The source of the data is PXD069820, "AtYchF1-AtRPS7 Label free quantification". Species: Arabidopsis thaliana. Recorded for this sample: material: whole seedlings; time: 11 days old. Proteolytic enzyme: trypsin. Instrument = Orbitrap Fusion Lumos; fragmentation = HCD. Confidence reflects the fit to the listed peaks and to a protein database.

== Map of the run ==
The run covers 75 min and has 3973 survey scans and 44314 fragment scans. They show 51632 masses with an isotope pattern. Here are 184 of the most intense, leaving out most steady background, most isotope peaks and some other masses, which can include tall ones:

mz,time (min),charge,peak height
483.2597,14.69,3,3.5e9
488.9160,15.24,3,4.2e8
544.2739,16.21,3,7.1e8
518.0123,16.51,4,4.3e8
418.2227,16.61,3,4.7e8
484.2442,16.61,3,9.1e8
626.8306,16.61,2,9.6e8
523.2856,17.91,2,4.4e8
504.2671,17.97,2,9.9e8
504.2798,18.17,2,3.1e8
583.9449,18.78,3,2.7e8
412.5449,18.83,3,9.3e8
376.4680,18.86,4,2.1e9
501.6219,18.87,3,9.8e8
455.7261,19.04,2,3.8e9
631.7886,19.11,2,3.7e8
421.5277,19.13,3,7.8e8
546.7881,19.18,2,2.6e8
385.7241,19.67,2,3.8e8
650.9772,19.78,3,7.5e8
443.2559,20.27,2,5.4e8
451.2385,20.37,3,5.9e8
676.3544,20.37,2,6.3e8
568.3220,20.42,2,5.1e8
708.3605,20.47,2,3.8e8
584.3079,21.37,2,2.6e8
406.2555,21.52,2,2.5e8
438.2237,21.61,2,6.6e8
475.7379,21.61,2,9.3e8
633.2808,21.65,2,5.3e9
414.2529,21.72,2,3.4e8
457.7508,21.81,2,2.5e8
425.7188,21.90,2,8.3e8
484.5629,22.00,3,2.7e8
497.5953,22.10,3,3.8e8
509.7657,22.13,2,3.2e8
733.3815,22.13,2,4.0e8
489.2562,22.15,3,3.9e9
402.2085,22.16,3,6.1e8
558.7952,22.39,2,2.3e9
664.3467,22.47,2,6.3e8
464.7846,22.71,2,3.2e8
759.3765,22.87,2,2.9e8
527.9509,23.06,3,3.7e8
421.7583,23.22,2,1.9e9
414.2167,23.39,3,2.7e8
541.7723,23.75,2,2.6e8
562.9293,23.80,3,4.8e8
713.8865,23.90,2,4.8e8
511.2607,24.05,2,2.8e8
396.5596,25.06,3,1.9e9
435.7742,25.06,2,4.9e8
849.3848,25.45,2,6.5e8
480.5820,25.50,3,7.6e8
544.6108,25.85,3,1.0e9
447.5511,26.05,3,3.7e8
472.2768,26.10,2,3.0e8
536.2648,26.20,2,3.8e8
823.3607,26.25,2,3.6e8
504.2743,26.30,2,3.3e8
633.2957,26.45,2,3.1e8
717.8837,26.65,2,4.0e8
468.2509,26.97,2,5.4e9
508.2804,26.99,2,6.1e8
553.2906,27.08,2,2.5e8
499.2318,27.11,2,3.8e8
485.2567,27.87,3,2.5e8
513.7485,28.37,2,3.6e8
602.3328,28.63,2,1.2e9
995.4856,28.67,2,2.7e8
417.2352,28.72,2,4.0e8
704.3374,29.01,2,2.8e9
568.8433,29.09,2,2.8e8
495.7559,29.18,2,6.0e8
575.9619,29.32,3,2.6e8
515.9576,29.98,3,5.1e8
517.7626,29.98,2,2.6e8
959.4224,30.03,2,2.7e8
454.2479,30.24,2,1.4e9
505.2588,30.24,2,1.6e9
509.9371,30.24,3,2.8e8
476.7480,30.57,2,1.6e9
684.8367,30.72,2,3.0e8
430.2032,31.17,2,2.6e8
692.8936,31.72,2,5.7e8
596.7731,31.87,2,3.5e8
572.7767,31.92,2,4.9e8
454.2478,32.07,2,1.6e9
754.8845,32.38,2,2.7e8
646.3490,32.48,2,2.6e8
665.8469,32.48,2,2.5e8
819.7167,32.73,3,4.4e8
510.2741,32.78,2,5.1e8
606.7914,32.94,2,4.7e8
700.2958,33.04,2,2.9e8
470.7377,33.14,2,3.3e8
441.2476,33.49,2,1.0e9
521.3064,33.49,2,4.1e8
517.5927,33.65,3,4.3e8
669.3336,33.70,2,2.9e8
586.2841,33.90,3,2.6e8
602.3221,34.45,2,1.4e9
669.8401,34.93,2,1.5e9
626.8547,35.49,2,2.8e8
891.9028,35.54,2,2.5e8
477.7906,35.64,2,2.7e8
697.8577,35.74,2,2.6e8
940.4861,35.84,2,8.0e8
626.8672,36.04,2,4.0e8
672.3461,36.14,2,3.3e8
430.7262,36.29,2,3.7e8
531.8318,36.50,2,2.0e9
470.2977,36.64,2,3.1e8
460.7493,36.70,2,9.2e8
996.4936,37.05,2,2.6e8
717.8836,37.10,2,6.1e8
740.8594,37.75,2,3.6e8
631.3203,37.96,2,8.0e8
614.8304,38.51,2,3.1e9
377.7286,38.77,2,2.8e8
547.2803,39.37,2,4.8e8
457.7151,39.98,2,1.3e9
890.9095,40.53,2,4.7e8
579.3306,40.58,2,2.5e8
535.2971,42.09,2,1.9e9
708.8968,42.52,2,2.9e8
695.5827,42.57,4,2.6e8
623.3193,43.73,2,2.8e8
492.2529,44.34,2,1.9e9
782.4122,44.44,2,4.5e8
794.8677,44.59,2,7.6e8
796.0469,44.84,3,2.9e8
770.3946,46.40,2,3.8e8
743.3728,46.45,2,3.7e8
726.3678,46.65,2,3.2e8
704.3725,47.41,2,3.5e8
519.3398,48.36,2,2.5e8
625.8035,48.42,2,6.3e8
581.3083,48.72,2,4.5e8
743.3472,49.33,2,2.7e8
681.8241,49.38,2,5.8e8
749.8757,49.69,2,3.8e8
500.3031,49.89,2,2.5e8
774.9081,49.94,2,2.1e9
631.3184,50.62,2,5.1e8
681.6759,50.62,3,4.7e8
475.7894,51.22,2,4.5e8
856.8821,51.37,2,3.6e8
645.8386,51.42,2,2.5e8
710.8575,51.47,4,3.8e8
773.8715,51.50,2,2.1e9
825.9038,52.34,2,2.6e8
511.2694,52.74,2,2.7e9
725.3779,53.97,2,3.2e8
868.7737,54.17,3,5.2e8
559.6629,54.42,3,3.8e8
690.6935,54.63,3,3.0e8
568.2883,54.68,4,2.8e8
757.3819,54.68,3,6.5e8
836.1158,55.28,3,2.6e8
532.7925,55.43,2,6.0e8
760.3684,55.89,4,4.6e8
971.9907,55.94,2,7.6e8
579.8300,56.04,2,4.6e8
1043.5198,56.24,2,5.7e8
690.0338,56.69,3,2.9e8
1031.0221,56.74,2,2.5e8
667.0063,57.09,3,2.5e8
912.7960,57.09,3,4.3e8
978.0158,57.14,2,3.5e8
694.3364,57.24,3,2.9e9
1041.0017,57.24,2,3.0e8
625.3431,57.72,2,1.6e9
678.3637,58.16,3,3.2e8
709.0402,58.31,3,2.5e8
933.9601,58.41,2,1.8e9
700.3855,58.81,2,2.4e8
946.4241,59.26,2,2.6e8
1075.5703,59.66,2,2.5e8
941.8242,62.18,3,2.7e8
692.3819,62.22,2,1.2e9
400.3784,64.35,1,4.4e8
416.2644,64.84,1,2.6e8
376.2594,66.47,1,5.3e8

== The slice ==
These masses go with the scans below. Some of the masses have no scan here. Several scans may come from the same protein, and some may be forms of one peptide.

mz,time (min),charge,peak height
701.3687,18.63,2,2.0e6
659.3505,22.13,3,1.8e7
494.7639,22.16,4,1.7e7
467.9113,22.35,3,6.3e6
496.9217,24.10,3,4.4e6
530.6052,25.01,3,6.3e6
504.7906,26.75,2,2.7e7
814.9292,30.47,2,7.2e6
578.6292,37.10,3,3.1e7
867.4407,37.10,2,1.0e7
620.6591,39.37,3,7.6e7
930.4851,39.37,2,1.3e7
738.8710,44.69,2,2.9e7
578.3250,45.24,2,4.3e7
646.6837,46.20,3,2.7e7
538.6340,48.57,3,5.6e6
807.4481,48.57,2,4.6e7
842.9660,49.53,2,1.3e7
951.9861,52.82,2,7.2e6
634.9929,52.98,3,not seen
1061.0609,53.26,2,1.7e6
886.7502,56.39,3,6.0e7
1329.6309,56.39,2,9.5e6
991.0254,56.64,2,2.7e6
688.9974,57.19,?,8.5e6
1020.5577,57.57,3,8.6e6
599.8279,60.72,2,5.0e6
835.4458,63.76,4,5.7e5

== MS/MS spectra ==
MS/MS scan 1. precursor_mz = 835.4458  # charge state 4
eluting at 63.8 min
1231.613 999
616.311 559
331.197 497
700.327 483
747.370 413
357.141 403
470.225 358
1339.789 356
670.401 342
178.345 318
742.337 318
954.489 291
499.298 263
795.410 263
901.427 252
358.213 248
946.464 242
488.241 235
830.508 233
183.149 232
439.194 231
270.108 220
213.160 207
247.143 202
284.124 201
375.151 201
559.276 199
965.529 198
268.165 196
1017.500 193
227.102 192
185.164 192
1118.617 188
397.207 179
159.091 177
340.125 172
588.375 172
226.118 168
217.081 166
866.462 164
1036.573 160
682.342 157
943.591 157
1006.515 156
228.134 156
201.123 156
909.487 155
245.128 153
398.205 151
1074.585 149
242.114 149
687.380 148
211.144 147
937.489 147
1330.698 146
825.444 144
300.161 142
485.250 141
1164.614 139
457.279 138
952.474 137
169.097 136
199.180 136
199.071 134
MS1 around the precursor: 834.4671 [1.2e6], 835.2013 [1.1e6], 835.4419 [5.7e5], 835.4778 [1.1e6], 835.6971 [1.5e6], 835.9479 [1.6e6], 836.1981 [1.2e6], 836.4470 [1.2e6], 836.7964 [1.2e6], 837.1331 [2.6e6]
Possible identities:
  DTASIAPAVEGIDALVILTSAVPQMKPGFDPSK (90%)
Peak annotations:
199.071  b2-H2O
217.081  b2
268.165  int. PAV
270.108  b3-H2O
331.197  y3
357.141  b4-H2O
375.151  b4
397.207  int. PAVE
470.225  b5-H2O
488.241  b5
559.276  b6
616.311  y11(2+)
747.370  y7
795.410  y15(2+)
1006.515  y9
1231.613  y11
1330.698  y12

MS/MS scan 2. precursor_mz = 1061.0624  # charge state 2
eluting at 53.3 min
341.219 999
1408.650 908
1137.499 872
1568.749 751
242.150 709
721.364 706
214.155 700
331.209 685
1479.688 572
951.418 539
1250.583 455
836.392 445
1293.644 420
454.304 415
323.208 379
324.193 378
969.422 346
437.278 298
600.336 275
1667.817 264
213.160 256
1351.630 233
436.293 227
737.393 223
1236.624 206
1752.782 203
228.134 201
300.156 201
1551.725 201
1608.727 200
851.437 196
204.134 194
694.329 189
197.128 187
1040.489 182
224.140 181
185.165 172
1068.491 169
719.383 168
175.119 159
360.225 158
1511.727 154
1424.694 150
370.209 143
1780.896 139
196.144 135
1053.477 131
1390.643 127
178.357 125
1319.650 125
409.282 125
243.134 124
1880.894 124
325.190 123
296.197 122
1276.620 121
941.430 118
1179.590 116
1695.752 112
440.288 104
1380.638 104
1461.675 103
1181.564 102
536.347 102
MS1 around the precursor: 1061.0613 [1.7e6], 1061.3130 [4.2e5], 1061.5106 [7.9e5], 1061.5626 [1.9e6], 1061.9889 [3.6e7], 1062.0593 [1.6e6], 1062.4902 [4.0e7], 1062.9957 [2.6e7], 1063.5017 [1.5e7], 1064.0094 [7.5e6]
Possible identities:
  QIVLVGSMGGTNINHPLNSIG (99%)
Peak annotations:
185.165  int. IV-CO
213.160  int. IV
214.155  a2
224.140  b2-H2O
228.134  int. NI
242.150  b2
323.208  b3-H2O
324.193  b3-NH3
325.190  int. PLN
341.219  b3
436.293  b4-H2O
437.278  b4-NH3
454.304  b4
536.347  b5-NH3
600.336  y6
719.383  y7-H2O
737.393  y7
851.437  y8
1236.624  y12
1276.620  y13-NH3
1293.644  y13
1424.694  y14
1511.727  y15
1551.725  y16-NH3
1568.749  y16
1667.817  y17
1780.896  y18

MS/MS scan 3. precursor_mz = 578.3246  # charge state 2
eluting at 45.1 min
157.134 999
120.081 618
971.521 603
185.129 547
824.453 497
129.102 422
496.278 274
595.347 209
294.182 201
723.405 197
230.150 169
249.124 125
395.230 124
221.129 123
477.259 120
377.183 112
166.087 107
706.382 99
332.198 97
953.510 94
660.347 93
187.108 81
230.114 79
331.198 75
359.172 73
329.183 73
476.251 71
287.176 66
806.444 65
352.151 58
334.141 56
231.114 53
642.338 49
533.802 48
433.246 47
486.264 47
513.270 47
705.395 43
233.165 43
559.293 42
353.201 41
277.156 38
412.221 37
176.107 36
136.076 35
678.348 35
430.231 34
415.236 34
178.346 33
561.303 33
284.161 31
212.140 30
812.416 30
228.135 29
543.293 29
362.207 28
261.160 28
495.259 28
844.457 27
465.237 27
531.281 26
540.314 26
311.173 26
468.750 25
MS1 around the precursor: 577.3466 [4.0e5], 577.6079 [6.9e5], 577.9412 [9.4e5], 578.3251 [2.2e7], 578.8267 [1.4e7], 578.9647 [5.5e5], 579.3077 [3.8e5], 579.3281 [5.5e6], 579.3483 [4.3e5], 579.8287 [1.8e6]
Possible identities:
  ALFTQVTTKF (99%)
Peak annotations:
120.081  immonium F
157.134  a2
166.087  y1
185.129  b2
212.140  int. TK-H2O
221.129  int. FT-CO
228.135  int. QV
230.114  int. TQ
230.150  int. TK
231.114  int. FT-H2O
233.165  int. LF-CO
249.124  int. FT
261.160  int. LF
277.156  y2-NH3
294.182  y2
311.173  int. TQV-H2O
329.183  int. TQV
331.198  int. TTK
332.198  b3
353.201  y6-H2O(2+)
359.172  int. FTQ-H2O
362.207  y6(2+)
377.183  int. FTQ
395.230  y3
415.236  b4-H2O
430.231  int. TQVT
433.246  b4
476.251  int. FTQV
477.259  y8-H2O(2+)
486.264  y8(2+)
496.278  y4
533.802  y9-H2O(2+)
543.293  b5-H2O
561.303  b5
595.347  y5
705.395  y6-H2O
706.382  y6-NH3
723.405  y6
806.444  y7-H2O
824.453  y7
844.457  b8-H2O
953.510  y8-H2O
971.521  y8

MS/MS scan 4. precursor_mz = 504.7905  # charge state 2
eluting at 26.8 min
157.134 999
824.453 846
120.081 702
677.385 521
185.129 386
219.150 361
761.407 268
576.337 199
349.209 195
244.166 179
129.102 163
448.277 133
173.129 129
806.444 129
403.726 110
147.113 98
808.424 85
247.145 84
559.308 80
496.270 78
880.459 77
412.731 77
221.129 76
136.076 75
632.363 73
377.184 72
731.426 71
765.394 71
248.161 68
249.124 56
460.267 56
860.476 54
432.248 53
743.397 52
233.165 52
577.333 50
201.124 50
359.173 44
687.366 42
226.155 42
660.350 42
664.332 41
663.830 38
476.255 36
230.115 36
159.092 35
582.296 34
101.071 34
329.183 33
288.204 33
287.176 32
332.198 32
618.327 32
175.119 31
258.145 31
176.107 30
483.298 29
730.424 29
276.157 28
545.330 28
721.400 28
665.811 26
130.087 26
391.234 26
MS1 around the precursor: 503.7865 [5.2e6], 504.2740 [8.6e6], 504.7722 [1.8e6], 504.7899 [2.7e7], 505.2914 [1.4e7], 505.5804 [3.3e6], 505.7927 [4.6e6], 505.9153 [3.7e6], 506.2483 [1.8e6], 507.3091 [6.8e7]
Against scan 3, the neutral mass is about 147.07 Da lighter. Shared peaks include scan 3's b2 and b3. Shifted by that mass: scan 3's y2 to 147.113 (y1 here), y3 to 248.161 (y2 here), y4 to 349.209 (y3 here), y5 to 448.277 (y4 here), y6 to 576.337 (y5 here).
Possible identities:
  ALFTQVTTK (99%)
Peak annotations:
101.071  immonium Q
120.081  immonium F
129.102  y1-H2O
130.087  y1-NH3
147.113  y1
157.134  a2
173.129  int. VT-CO
185.129  b2
201.124  int. VT
221.129  int. FT-CO
230.115  int. TQ
248.161  y2
249.124  int. FT
329.183  int. TQV
332.198  b3
349.209  y3
359.173  int. FTQ-H2O
377.184  int. FTQ
403.726  y7-H2O(2+)
412.731  y7(2+)
448.277  y4
460.267  y8-H2O(2+)
476.255  int. FTQV
559.308  y5-NH3
576.337  y5
677.385  y6
806.444  y7-H2O
824.453  y7
Probable second peptide in the scan: FVESLGVEK, 2+, precursor 504.27. Ions: b2 247.145, y2 276.157, y4 432.248, y5 545.330, y6 632.363, y7 761.407, y8 860.476

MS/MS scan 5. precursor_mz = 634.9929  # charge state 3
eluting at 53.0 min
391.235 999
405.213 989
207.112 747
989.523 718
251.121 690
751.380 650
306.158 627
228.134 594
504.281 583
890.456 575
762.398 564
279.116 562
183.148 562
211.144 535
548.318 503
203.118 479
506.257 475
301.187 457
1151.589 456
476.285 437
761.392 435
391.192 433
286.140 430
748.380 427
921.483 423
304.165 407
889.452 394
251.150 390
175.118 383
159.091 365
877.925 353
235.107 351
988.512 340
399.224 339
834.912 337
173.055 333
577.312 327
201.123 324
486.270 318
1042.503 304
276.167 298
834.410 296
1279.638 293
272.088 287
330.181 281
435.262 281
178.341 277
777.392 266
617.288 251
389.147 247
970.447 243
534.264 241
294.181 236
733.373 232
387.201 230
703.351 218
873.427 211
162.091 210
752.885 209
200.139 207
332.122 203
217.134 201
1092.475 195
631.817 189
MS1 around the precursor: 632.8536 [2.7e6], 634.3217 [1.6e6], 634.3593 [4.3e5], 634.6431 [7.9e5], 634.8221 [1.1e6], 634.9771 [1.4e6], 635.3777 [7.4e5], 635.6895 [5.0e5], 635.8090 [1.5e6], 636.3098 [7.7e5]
Possible identities:
  (+43.01)-ELLVGKDDELLETETR (90%)
Peak annotations:
173.055  b1
175.118  y1
276.167  y2
286.140  b2
387.201  y3-H2O
399.224  b3
405.213  y3
506.257  y4
617.288  y5-H2O
703.351  y12(2+)
748.380  y6
752.885  y13(2+)
1042.503  b9

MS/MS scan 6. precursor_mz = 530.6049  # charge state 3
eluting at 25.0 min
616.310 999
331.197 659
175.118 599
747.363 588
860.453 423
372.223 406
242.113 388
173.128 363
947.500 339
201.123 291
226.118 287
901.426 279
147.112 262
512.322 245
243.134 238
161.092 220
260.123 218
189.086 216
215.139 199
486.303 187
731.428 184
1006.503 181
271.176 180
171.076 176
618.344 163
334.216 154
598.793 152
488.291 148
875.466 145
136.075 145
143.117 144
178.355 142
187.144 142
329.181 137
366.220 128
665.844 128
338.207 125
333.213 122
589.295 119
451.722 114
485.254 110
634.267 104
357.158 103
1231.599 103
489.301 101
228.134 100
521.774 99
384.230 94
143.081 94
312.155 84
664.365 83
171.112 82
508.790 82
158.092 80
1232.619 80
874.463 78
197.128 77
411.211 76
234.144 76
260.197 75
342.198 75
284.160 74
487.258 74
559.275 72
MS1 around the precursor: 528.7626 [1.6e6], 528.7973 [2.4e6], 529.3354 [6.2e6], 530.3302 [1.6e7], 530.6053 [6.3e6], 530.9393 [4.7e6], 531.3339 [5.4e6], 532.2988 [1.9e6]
Compared with scan 1, this peptide measures about 1748.96 Da lighter. Recurring here: that scan's y3, y7, y9 and y11(2+).
Possible identities:
  TSAVPQMKPGFDPSK (99%)
Peak annotations:
147.112  y1
161.092  a2
171.076  b2-H2O
189.086  b2
234.144  y2
242.113  b3-H2O
260.123  b3
331.197  y3
357.158  int. PQM
485.254  int. PQMK
559.275  y10-NH3(2+)
616.310  y11(2+)
665.844  y12(2+)
747.363  y7
875.466  y8
1006.503  y9

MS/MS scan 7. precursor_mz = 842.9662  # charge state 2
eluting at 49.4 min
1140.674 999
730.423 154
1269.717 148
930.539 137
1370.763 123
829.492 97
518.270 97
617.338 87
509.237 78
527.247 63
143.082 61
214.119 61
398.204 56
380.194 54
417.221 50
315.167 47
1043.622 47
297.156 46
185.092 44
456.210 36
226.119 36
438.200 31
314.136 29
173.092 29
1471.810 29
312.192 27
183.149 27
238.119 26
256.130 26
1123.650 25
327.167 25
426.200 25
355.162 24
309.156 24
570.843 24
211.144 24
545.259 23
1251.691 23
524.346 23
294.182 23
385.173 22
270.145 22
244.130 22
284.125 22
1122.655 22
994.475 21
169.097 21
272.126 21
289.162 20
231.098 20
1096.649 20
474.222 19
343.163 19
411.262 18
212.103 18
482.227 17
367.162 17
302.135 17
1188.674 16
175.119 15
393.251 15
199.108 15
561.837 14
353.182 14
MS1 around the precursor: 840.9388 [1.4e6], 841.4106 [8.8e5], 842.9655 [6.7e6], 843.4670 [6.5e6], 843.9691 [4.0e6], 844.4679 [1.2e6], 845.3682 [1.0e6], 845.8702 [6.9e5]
Possible identities:
  AAATTEPLTVLVTGAGGR (99%)
Peak annotations:
143.082  b2
173.092  int. AT
175.119  y1
183.149  int. PL-CO
211.144  int. PL
214.119  b3
226.119  int. AAT-H2O
231.098  int. TE
244.130  int. AAT
289.162  y3
294.182  int. PLT-H2O
297.156  b4-H2O
312.192  int. PLT
315.167  b4
398.204  b5-H2O
411.262  int. PLTV
417.221  y5
518.270  y6
524.346  int. PLTVL
527.247  b6-H2O
545.259  b6
561.837  y12-H2O(2+)
570.843  y12(2+)
617.338  y7
730.423  y8
829.492  y9
930.539  y10
1043.622  y11
1123.650  y12-NH3
1140.674  y12
1269.717  y13
1370.763  y14
1471.810  y15

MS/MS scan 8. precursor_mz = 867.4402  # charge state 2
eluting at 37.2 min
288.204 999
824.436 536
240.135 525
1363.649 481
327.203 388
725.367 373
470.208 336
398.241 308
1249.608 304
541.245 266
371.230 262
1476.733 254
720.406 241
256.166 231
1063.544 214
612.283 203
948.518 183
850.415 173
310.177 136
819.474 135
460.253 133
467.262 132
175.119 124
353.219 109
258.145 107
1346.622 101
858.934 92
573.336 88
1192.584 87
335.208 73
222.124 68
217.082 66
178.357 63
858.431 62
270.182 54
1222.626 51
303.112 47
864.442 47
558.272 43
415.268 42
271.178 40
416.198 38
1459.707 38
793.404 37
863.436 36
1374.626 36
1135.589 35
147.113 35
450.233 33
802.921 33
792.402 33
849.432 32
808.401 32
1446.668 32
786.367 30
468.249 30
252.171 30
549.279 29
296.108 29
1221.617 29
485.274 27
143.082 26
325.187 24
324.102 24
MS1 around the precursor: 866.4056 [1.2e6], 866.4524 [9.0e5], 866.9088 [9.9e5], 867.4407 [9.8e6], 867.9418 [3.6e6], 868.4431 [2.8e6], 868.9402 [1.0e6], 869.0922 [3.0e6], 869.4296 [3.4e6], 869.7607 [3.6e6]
Possible identities:
  EKINGEDEVFIGDIR (99%)
Peak annotations:
175.119  y1
240.135  b2-H2O
258.145  b2
271.178  y2-NH3
288.204  y2
353.219  b3-H2O
371.230  b3
460.253  y4
467.262  b4-H2O
468.249  b4-NH3
485.274  b4
573.336  y5
720.406  y6
786.367  b7
802.921  y14(2+)
819.474  y7
858.431  p-H2O(2+)
858.934  p-NH3(2+)
948.518  y8
1063.544  y9
1192.584  y10
1249.608  y11
1346.622  y12-NH3
1363.649  y12
1446.668  b13
1459.707  y13-NH3
1476.733  y13

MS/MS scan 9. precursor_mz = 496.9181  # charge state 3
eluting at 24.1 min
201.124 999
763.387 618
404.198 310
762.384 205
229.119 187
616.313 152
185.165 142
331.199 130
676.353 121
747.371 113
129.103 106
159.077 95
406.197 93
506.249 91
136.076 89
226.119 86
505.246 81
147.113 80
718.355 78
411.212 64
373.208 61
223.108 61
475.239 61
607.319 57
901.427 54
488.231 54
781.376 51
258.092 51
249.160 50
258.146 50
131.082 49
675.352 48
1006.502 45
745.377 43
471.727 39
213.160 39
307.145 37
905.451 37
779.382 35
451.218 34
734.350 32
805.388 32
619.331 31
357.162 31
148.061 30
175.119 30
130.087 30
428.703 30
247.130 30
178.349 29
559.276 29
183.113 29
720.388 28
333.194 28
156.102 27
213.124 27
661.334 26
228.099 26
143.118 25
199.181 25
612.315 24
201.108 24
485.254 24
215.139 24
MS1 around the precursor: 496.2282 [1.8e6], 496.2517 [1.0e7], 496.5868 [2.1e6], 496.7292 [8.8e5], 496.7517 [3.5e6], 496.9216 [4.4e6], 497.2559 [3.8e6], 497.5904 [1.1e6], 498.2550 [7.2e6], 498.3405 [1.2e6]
Compared with scan 6, this peptide measures about 101.06 Da lighter. Recurring here: scan 6's y1, y3, y7, y9 and y11(2+).
Possible identities:
  SAVPQMKPGFDPSK (60%)
  none of these (40%)
Peak annotations:
129.103  y1-H2O
130.087  y1-NH3
131.082  a2
147.113  y1
159.077  b2
258.146  b3
331.199  y3
411.212  y11(3+)
559.276  y10-NH3(2+)
616.313  y11(2+)
747.371  y7
1006.502  y9

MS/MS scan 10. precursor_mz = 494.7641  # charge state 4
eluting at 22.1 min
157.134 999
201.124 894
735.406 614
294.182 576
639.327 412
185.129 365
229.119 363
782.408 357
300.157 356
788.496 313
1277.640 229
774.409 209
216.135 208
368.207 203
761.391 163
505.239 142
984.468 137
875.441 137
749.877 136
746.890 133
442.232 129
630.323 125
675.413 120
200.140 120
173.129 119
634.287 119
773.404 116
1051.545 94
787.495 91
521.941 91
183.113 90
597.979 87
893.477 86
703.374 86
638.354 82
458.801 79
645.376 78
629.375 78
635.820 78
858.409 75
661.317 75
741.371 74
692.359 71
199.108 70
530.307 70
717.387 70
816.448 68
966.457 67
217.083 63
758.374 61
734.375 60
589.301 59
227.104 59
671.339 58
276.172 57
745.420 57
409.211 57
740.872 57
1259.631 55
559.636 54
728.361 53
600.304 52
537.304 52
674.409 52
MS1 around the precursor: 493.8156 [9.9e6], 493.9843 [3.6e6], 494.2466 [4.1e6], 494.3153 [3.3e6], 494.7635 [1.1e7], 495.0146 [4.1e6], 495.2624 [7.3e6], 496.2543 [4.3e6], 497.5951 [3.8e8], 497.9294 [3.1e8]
Possible identities:
  ALDLASKPEGTGTPTKDFK (99%)
Peak annotations:
157.134  a2
185.129  b2
199.108  int. TP
201.124  int. LD-CO
216.135  int. SK
227.104  int. PE
229.119  int. LD
276.172  y2-H2O
294.182  y2
300.157  b3
368.207  y6(2+)
409.211  y3
442.232  int. SKPE
521.941  y15(3+)
537.304  y4
559.636  y16(3+)
589.301  int. PTKDF
597.979  y17(3+)
630.323  y12-H2O(2+)
638.354  y5
639.327  y12(2+)
703.374  y13(2+)
735.406  y6
746.890  y14(2+)
773.404  y15-H2O(2+)
782.408  y15(2+)
893.477  y8
1051.545  y10
1259.631  y12-H2O
1277.640  y12

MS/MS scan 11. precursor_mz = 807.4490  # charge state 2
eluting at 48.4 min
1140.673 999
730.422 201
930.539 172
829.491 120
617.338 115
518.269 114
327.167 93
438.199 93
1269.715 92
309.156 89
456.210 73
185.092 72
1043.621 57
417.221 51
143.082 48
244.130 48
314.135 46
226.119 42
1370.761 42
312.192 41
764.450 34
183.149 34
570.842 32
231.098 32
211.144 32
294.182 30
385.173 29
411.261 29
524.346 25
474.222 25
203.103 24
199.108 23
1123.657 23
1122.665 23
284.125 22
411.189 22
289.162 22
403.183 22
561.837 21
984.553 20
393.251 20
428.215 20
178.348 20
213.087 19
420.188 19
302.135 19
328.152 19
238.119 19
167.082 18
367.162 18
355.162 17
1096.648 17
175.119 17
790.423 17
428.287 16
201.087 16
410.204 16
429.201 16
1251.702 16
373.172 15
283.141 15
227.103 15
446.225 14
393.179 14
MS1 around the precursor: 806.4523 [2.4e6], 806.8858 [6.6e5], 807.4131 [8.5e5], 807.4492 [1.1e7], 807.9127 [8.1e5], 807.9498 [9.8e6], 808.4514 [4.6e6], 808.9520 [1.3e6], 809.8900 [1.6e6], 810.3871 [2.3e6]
Relative to scan 7, this peptide measures about 71.03 Da lighter. Shared peaks include scan 7's y8, y9, y10, y11, y12, y12(2+), y13 and y14. Shifted by that mass: that scan's b4 to 244.130 (b3 here), b6 to 474.222 (b5 here).
Possible identities:
  AATTEPLTVLVTGAGGR (99%)
Peak annotations:
143.082  b2
175.119  y1
183.149  int. PL-CO
185.092  int. TT-H2O
199.108  int. EP-CO
203.103  int. TT
211.144  int. PL
213.087  int. TE-H2O
226.119  b3-H2O
227.103  int. EP
231.098  int. TE
244.130  b3
289.162  y3
294.182  int. PLT-H2O
312.192  int. PLT
327.167  b4-H2O
328.152  int. TEP
403.183  int. ATTE
411.261  int. PLTV
417.221  y5
429.201  int. TTEP
446.225  a5
456.210  b5-H2O
474.222  b5
518.269  y6
524.346  int. PLTVL
561.837  y12-H2O(2+)
570.842  y12(2+)
617.338  y7
730.422  y8
829.491  y9
930.539  y10
1043.621  y11
1122.665  y12-H2O
1123.657  y12-NH3
1140.673  y12
1251.702  y13-H2O
1269.715  y13
1370.761  y14

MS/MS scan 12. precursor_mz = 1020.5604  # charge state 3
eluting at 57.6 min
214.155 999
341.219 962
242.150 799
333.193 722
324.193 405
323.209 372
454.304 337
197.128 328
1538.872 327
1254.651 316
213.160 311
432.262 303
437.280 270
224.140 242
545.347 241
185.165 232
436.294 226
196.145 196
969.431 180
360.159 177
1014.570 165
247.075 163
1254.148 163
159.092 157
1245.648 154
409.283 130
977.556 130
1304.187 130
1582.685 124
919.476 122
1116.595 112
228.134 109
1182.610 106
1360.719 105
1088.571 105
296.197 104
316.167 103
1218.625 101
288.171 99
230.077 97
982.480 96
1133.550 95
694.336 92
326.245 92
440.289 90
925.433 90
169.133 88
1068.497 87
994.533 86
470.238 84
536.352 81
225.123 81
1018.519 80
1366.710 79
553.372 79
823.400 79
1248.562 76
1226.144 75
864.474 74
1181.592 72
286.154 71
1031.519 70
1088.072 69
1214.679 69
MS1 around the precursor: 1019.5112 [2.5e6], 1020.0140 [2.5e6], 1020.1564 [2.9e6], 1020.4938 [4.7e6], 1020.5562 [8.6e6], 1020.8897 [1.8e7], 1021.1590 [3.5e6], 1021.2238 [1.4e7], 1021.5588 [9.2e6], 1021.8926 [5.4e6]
Relative to scan 2, this peptide measures about 938.55 Da heavier. Shared peaks include scan 2's b2, b3 and b4. Shifted by that mass: that scan's y6 to 1538.872 (y14 here).
Possible identities:
  QIVLVGSMGGTNINHPLNSIGNANILVWK (90%)
Peak annotations:
159.092  immonium W
185.165  int. IV-CO
213.160  int. IV
214.155  a2
224.140  b2-H2O
225.123  b2-NH3
228.134  int. NI
242.150  b2
286.154  int. VW
316.167  y2-NH3
323.209  b3-H2O
324.193  b3-NH3
326.245  int. IVL
333.193  y2
341.219  b3
432.262  y3
436.294  b4-H2O
437.280  b4-NH3
440.289  int. NILV
454.304  b4
545.347  y4
553.372  b5
1014.570  y9
1116.595  y21(2+)
1254.148  y24(2+)
1254.651  y24(2+) 13C
1366.710  b14-H2O
1538.872  y14

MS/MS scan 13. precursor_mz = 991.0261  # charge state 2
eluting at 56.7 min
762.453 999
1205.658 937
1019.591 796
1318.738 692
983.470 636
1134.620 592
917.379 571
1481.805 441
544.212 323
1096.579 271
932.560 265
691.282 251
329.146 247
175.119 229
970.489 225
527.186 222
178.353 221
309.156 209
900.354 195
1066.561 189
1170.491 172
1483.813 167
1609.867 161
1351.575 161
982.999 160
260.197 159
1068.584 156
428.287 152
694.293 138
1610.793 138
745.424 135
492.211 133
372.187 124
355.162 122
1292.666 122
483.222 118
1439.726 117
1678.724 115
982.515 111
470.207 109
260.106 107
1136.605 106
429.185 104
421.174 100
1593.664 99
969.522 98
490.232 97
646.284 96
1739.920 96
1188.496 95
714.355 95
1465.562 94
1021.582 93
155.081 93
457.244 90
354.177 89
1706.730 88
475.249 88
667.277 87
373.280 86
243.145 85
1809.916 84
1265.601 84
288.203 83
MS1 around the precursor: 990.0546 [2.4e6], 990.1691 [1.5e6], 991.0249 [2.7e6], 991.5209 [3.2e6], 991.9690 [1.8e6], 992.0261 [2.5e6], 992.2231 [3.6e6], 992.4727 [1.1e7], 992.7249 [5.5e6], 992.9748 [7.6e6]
Possible identities:
  (+43.01)-KAEQYLADSGIPYTIIR (50%)
  K(+43.01)AEQYLADSGIPYTIIR (35%)
The fragments leave the site open.
Peak annotations (first sequence):
175.119  y1
243.145  b2
288.203  y2
329.146  int. AEQ
354.177  b3-H2O
355.162  b3-NH3
372.187  b3
421.174  int. EQY
483.222  b4-NH3
492.211  int. AEQY
646.284  b5-NH3
745.424  y6-NH3
762.453  y6
932.560  y8
982.515  p-NH3(2+)
1019.591  y9
1134.620  y10
1205.658  y11
1318.738  y12
1481.805  y13
1609.867  y14

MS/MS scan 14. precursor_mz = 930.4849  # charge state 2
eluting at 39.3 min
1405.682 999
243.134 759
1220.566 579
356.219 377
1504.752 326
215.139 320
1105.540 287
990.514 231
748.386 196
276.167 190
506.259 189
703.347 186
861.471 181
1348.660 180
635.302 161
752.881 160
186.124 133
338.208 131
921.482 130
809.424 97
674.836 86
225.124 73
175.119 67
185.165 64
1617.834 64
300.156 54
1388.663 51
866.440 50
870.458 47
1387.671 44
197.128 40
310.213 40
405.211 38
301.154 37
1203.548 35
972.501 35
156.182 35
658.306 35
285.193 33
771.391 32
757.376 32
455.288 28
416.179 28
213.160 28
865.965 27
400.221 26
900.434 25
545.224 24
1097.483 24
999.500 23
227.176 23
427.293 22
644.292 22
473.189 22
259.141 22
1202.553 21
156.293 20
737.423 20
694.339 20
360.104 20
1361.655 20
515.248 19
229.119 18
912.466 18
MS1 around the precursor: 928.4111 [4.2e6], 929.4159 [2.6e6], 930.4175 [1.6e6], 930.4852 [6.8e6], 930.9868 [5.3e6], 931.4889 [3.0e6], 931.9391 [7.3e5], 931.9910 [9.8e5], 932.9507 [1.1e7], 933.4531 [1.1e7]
Compared with scan 5, the neutral mass is about 43.00 Da lighter. Shared peaks include scan 5's y1, y2, y3, y4, y6, y12(2+) and y13(2+). Moved by the same mass: that scan's b2 to 243.134, b3 to 356.219, b9 to 999.500.
Possible identities:
  ELLVGKDDELLETETR (99%)
Peak annotations:
175.119  y1
185.165  int. LV-CO
186.124  int. GK
213.160  int. LV
215.139  a2
225.124  b2-H2O
227.176  int. LL
243.134  b2
259.141  y2-NH3
276.167  y2
285.193  int. VGK
338.208  b3-H2O
356.219  b3
360.104  int. DDE
400.221  int. VGKD
405.211  y3
416.179  int. GKDD
427.293  a4
455.288  b4
473.189  int. DDEL
506.259  y4
635.302  y5
674.836  y11(2+)
694.339  y12-H2O(2+)
703.347  y12(2+)
737.423  b7-H2O
748.386  y6
752.881  y13(2+)
809.424  y14(2+)
861.471  y7
865.965  y15(2+)
870.458  b8
921.482  p-H2O(2+)
972.501  y8-H2O
990.514  y8
999.500  b9
1105.540  y9
1202.553  y10-H2O
1203.548  y10-NH3
1220.566  y10
1348.660  y11
1387.671  y12-H2O
1388.663  y12-NH3
1405.682  y12
1504.752  y13
1617.834  y14

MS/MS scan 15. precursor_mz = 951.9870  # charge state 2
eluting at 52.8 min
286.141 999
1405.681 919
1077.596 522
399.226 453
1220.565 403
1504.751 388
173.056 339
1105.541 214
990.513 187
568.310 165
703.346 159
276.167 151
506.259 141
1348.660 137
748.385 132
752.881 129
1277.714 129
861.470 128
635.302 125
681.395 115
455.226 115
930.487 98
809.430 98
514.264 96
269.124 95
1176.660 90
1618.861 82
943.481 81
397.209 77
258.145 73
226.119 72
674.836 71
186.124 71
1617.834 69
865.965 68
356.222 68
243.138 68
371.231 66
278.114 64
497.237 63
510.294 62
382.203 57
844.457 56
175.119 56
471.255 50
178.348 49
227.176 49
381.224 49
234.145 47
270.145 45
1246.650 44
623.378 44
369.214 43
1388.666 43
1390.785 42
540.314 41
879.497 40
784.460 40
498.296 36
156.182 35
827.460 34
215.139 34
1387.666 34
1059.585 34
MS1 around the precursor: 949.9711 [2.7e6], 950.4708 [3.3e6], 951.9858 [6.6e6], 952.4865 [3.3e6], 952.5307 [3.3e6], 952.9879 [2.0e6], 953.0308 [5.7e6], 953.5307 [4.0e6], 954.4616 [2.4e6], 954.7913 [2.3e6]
Same neutral mass as scan 5, in a different charge state and at about the same time. Recurring here: that scan's b2, b3, y1, y2, y4, y6, y12(2+) and y13(2+).
Possible identities:
  (+43.01)-ELLVGKDDELLETETR (90%)
Peak annotations:
173.056  b1
175.119  y1
186.124  int. GK
227.176  int. LL
258.145  a2
276.167  y2
286.141  b2
371.231  a3
399.226  b3
498.296  b4
506.259  y4
635.302  y5
674.836  y11(2+)
703.346  y12(2+)
748.385  y6
752.881  y13(2+)
809.430  y14(2+)
861.470  y7
865.965  y15(2+)
943.481  p-NH3(2+)
990.513  y8
1105.541  y9
1220.565  y10
1348.660  y11
1387.666  y12-H2O
1388.666  y12-NH3
1405.681  y12
1504.751  y13
1617.834  y14

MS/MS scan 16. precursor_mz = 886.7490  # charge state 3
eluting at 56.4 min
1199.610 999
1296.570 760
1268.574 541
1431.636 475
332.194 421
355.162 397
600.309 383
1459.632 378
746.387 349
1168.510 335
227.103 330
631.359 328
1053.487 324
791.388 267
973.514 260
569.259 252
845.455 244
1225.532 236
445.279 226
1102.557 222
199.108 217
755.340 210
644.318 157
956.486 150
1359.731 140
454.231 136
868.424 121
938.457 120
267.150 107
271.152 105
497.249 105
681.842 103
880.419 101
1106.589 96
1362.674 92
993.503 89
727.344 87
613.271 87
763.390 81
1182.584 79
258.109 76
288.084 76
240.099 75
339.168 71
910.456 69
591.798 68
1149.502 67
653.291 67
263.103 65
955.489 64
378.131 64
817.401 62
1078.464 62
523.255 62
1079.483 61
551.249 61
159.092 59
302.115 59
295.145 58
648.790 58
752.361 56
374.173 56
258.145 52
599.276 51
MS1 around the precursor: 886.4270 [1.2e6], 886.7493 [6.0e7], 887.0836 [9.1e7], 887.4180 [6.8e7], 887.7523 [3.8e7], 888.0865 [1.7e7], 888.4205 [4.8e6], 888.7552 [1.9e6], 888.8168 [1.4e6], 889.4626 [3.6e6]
Possible identities:
  GGRPEFFFDDGAYPEQVDWIGQK (99%)
Peak annotations:
159.092  immonium W
199.108  int. PE-CO
227.103  int. PE
240.099  int. EQ-H2O
258.109  int. EQ
258.145  y2-NH3
263.103  int. FD
267.150  int. FF-CO
271.152  b3
288.084  int. DDG
295.145  int. FF
302.115  int. DW
332.194  y3
355.162  int. PEQ
374.173  int. PEF
378.131  int. FDD
445.279  y4
454.231  int. PEQV
497.249  b5
569.259  int. PEQVD
591.798  y10-NH3(2+)
600.309  y10(2+)
613.271  b11(2+)
631.359  y5
644.318  b6
648.790  b12(2+)
681.842  y11(2+)
746.387  y6
755.340  int. PEQVDW
763.390  a7
791.388  b7
845.455  y7
910.456  a8
938.457  b8
956.486  y8-NH3
973.514  y8
1053.487  b9
1102.557  y9
1168.510  b10
1182.584  y10-NH3
1199.610  y10
1225.532  b11
1268.574  a12
1296.570  b12
1362.674  y11
1431.636  a13
1459.632  b13

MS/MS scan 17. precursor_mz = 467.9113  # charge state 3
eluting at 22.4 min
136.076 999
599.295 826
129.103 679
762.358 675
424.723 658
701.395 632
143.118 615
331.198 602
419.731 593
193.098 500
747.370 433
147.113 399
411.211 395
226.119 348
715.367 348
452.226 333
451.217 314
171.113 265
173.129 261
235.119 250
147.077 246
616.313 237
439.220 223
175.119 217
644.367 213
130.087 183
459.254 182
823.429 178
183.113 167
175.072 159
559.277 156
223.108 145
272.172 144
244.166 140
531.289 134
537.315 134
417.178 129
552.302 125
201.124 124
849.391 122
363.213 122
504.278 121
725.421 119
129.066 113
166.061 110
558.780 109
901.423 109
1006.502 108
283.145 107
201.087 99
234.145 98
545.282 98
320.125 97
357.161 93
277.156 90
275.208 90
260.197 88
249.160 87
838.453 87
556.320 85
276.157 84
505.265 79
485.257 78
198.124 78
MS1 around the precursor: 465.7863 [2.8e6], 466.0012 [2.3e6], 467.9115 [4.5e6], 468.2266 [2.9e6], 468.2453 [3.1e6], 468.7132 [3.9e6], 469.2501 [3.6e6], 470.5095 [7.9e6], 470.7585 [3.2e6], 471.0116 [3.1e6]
Relative to scan 6, the neutral mass is about 188.08 Da lighter. The peaks in common include that scan's y1, y2, y3, y7, y9 and y11(2+).
Possible identities:
  AVPQMKPGFDPSK (99%)
Peak annotations:
129.103  y1-H2O
130.087  y1-NH3
143.118  a2
147.113  y1
171.113  b2
234.145  y2
320.125  int. GFD
331.198  y3
357.161  int. PQM
411.211  y11(3+)
417.178  int. PGFD
485.257  int. PQMK
558.780  y10-H2O(2+)
559.277  y10-NH3(2+)
616.313  y11(2+)
747.370  y7
1006.502  y9

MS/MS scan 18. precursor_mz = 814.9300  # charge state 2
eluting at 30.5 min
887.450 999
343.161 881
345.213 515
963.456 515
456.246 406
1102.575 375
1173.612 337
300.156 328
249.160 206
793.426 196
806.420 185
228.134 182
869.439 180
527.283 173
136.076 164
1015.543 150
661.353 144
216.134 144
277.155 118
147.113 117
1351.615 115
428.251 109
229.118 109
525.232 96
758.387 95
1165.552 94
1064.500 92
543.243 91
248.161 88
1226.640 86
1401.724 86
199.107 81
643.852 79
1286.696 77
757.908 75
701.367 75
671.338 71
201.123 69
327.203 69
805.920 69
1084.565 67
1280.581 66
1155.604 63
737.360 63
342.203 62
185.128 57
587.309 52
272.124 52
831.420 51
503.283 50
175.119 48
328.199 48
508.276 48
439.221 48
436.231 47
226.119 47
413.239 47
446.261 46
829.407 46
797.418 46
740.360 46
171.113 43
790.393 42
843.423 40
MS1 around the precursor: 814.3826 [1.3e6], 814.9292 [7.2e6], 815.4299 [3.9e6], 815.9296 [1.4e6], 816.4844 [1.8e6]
Possible identities:
  (+43.01)-ALDLASKPEGTGTPTK (90%)
Peak annotations:
147.113  y1
171.113  int. TP-CO
185.128  int. LA
199.107  int. TP
201.123  int. LD-CO
216.134  int. SK
228.134  b2
229.118  int. LD
248.161  y2
300.156  int. DLA
327.203  y3-H2O
342.203  int. LDL
343.161  b3
345.213  y3
413.239  int. LDLA
428.251  y4-H2O
446.261  y4
456.246  b4
503.283  y5
508.276  y10(2+)
527.283  b5
543.243  int. PEGTGT
587.309  y12(2+)
643.852  y13(2+)
661.353  y7
701.367  y14(2+)
757.908  y15(2+)
790.393  y8
805.920  p-H2O(2+)
806.420  p-NH3(2+)
869.439  y9-H2O
887.450  y9
1015.543  y10
1084.565  y11-H2O
1102.575  y11
1155.604  y12-H2O
1173.612  y12
1286.696  y13
1401.724  y14

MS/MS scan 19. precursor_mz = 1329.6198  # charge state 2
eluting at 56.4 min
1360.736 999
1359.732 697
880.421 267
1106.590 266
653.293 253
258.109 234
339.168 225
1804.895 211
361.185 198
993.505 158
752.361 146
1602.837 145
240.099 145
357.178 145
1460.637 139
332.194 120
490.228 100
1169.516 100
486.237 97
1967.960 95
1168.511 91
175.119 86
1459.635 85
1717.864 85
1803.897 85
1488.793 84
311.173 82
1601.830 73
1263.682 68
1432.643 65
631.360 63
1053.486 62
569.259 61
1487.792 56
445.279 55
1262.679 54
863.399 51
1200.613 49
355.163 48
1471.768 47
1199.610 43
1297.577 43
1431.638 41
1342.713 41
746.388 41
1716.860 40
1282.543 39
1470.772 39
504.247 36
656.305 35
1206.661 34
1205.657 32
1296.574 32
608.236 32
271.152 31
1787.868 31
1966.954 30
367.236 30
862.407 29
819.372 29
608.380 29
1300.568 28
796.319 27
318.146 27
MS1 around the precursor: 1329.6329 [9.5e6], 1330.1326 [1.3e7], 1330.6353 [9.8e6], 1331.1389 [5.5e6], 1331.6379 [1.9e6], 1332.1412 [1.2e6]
Same neutral mass as scan 16, in a different charge state and at about the same time. Recurring here: scan 16's b10, b12, b13, y3, y4, y5, y6 and y10.
Possible identities:
  GGRPEFFFDDGAYPEQVDWIGQK (90%)
Peak annotations:
271.152  b3
332.194  y3
445.279  y4
631.360  y5
746.388  y6
1053.486  b9
1168.511  b10
1169.516  b10 13C
1199.610  y10
1200.613  y10 13C
1296.574  b12
1297.577  b12 13C
1431.638  a13
1432.643  a13 13C
1459.635  b13
1460.637  b13 13C

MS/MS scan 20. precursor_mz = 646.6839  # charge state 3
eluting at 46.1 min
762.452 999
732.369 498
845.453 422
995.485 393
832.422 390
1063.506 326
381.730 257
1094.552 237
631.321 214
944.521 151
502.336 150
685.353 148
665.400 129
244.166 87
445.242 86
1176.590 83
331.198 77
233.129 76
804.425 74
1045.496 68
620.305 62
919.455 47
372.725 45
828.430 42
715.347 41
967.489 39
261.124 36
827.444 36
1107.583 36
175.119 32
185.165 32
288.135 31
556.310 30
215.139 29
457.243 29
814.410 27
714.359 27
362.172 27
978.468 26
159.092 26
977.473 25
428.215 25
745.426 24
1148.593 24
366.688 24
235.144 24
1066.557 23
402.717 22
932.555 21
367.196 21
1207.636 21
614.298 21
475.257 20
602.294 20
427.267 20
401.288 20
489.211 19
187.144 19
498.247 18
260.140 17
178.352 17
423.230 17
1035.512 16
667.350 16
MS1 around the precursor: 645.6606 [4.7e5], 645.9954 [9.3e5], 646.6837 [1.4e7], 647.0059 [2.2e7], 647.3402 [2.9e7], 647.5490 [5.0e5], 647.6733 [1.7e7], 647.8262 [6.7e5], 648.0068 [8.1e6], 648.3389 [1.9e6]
Possible identities:
  KAEQYLADSGIPYTIIR (99%)
Peak annotations:
175.119  y1
187.144  int. TI-CO
215.139  int. TI
233.129  int. PY-CO
261.124  int. PY
362.172  int. PYT
367.196  b6(2+)
372.725  y6-H2O(2+)
381.730  y6(2+)
401.288  y3
402.717  b7(2+)
457.243  b4
475.257  int. IPYT
502.336  y4
602.294  b5-H2O
620.305  b5
665.400  y5
745.426  y6-NH3
762.452  y6
804.425  b7
919.455  b8
932.555  y8
1035.512  a10
1045.496  b10-H2O
1063.506  b10
1148.593  a11
1176.590  b11
Probable second peptide in the scan: KAQVEEFYVITWNSPK, 3+, precursor 647.01. Ions: y2 244.166, y3 331.198, b4 427.267, y4 445.242, b5 556.310, y5 631.321, b6 685.353, y6 732.369, b7 832.422, y7 845.453, y8 944.521, b8 995.485, b9 1094.552, y9 1107.583, b10 1207.636

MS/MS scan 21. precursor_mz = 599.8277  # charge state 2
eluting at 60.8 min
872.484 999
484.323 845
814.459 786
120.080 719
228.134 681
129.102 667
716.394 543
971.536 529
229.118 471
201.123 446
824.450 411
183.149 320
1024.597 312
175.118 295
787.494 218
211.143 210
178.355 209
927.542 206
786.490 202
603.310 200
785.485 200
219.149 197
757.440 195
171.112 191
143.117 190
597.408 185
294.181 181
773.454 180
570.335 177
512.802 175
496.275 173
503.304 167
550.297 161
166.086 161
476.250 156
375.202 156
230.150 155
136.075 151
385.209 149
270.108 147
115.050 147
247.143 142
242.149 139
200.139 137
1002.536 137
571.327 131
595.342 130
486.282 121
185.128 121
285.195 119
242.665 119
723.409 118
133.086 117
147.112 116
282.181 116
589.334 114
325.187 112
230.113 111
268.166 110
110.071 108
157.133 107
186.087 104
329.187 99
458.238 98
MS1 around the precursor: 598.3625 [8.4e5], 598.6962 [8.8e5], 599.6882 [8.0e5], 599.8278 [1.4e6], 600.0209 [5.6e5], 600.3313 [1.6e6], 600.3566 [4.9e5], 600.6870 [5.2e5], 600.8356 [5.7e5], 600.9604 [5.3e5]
Relative to scan 3, the neutral mass is about 43.01 Da heavier. The peaks in common include that scan's y1, y2, y4, y5, y6 and y7. Moved by the same mass: that scan's b2 to 228.134, b3 to 375.202, b4 to 476.250.
Possible identities:
  (+43.01)-ALFTQVTTKF (90%)
Peak annotations:
115.050  b1
120.080  immonium F
166.086  y1
200.139  a2
228.134  b2
294.181  y2
375.202  b3
458.238  b4-H2O
476.250  b4
496.275  y4
595.342  y5
723.409  y6
824.450  y7

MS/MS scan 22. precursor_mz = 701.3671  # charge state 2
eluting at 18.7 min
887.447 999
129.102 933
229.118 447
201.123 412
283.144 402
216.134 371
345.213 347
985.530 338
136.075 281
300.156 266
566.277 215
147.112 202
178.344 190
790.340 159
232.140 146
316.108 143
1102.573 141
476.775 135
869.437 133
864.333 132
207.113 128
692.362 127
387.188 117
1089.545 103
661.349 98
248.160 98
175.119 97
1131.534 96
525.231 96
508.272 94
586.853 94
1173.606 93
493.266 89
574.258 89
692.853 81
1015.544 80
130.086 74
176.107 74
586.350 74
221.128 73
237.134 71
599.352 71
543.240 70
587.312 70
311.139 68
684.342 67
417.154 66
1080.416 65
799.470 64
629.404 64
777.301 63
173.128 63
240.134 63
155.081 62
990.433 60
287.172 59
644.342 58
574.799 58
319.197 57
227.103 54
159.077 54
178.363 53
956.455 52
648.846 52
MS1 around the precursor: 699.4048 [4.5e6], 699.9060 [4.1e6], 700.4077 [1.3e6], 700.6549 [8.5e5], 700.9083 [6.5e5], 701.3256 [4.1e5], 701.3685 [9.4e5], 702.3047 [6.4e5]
Relative to scan 18, this peptide measures about 227.13 Da lighter. The peaks in common include that scan's y3, y7, y9, y10, y10(2+), y11, y12 and y12(2+). Shifted by that mass: that scan's b4 to 229.118 (b2 here), b5 to 300.156 (b3 here).
Possible identities:
  DLASKPEGTGTPTK (99%)
Peak annotations:
129.102  y1-H2O
130.086  y1-NH3
147.112  y1
159.077  int. AS
201.123  a2
216.134  int. SK
227.103  int. PE
229.118  b2
248.160  y2
287.172  int. ASK
300.156  b3
345.213  y3
387.188  b4
508.272  y10(2+)
543.240  int. PEGTGT
587.312  y12(2+)
661.349  y7
692.362  p-H2O(2+)
692.853  p-NH3(2+)
869.437  y9-H2O
887.447  y9
956.455  b10
1015.544  y10
1102.573  y11
1173.606  y12

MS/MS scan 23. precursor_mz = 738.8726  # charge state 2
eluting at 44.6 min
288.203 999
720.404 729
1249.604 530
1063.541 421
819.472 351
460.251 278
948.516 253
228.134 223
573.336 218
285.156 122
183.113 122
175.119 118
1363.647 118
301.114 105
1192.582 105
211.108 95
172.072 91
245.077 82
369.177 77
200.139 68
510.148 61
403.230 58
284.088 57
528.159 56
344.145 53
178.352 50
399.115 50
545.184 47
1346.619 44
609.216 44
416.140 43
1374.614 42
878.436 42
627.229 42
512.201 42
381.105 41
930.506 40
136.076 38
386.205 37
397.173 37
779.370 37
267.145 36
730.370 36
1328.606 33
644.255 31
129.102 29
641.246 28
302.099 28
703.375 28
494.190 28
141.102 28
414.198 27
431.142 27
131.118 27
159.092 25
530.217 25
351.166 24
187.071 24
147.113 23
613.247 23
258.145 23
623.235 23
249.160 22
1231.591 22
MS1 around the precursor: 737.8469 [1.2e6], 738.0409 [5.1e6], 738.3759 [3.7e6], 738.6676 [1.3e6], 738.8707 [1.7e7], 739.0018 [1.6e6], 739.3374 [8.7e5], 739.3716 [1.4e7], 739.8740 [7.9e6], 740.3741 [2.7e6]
Compared with scan 8, this peptide measures about 257.14 Da lighter. Shared peaks include that scan's y5, y6, y7, y8, y9, y10, y11 and y12. Moved by the same mass: that scan's b4 to 228.134 (b2 here).
Possible identities:
  INGEDEVFIGDIR (99%)
Peak annotations:
172.072  int. NG
175.119  y1
187.071  int. GE
200.139  a2
211.108  b2-NH3
228.134  b2
245.077  int. ED
267.145  b3-H2O
284.088  int. GED-H2O
285.156  b3
288.203  y2
301.114  int. NGE
302.099  int. GED
344.145  int. DEV
386.205  y3-NH3
397.173  b4-NH3
403.230  y3
414.198  b4
416.140  int. NGED
431.142  int. GEDE
460.251  y4
512.201  b5-NH3
573.336  y5
641.246  b6-NH3
703.375  y6-NH3
720.404  y6
819.472  y7
930.506  y8-H2O
948.516  y8
1063.541  y9
1192.582  y10
1231.591  y11-H2O
1249.604  y11
1346.619  y12-NH3
1363.647  y12

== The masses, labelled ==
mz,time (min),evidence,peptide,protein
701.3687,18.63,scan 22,DLASKPEGTGTPTK,At2g37660
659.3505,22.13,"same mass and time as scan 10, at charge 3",ALDLASKPEGTGTPTKDFK,At2g37660
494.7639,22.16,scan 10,ALDLASKPEGTGTPTKDFK,At2g37660
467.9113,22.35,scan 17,AVPQMKPGFDPSK,At2g37660
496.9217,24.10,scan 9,SAVPQMKPGFDPSK (uncertain),"At2g37660, if the peptide is right"
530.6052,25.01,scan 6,TSAVPQMKPGFDPSK,At2g37660
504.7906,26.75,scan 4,ALFTQVTTK,At2g37660
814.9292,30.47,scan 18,(+43.01)-ALDLASKPEGTGTPTK,At2g37660
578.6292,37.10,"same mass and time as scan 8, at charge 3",EKINGEDEVFIGDIR,At2g37660
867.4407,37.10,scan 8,EKINGEDEVFIGDIR,At2g37660
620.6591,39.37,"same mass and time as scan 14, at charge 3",ELLVGKDDELLETETR,At2g37660
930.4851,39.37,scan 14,ELLVGKDDELLETETR,At2g37660
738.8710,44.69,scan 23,INGEDEVFIGDIR,At2g37660
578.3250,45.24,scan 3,ALFTQVTTKF,At2g37660
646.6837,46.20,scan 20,KAEQYLADSGIPYTIIR,At2g37660
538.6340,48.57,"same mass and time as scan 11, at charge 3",AATTEPLTVLVTGAGGR,At2g37660
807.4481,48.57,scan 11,AATTEPLTVLVTGAGGR,At2g37660
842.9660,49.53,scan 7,AAATTEPLTVLVTGAGGR,At2g37660
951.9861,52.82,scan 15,(+43.01)-ELLVGKDDELLETETR,At2g37660
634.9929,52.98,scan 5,(+43.01)-ELLVGKDDELLETETR,At2g37660
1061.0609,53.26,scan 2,QIVLVGSMGGTNINHPLNSIG,At2g37660
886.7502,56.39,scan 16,GGRPEFFFDDGAYPEQVDWIGQK,At2g37660
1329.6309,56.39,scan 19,GGRPEFFFDDGAYPEQVDWIGQK,At2g37660
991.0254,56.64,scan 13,(+43.01)-KAEQYLADSGIPYTIIR (site uncertain),At2g37660
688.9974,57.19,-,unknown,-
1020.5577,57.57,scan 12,QIVLVGSMGGTNINHPLNSIGNANILVWK,At2g37660
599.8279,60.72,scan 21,(+43.01)-ALFTQVTTKF,At2g37660
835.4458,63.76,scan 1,DTASIAPAVEGIDALVILTSAVPQMKPGFDPSK,At2g37660

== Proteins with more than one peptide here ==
- Scans 1, 2, 3, 4, 5, 6, 7, 8, 10, 11, 12, 13, 14, 15, 16, 17, 18, 19, 20, 21, 22 and 23: 17 peptides of Uncharacterized protein At2g37660, chloroplastic (At2g37660, O80934). These scans cover residues 70-87, 116-186, 199-227, 229-245, 258-273 and 297-325 of its 325 residues. Scan 9 may belong here too.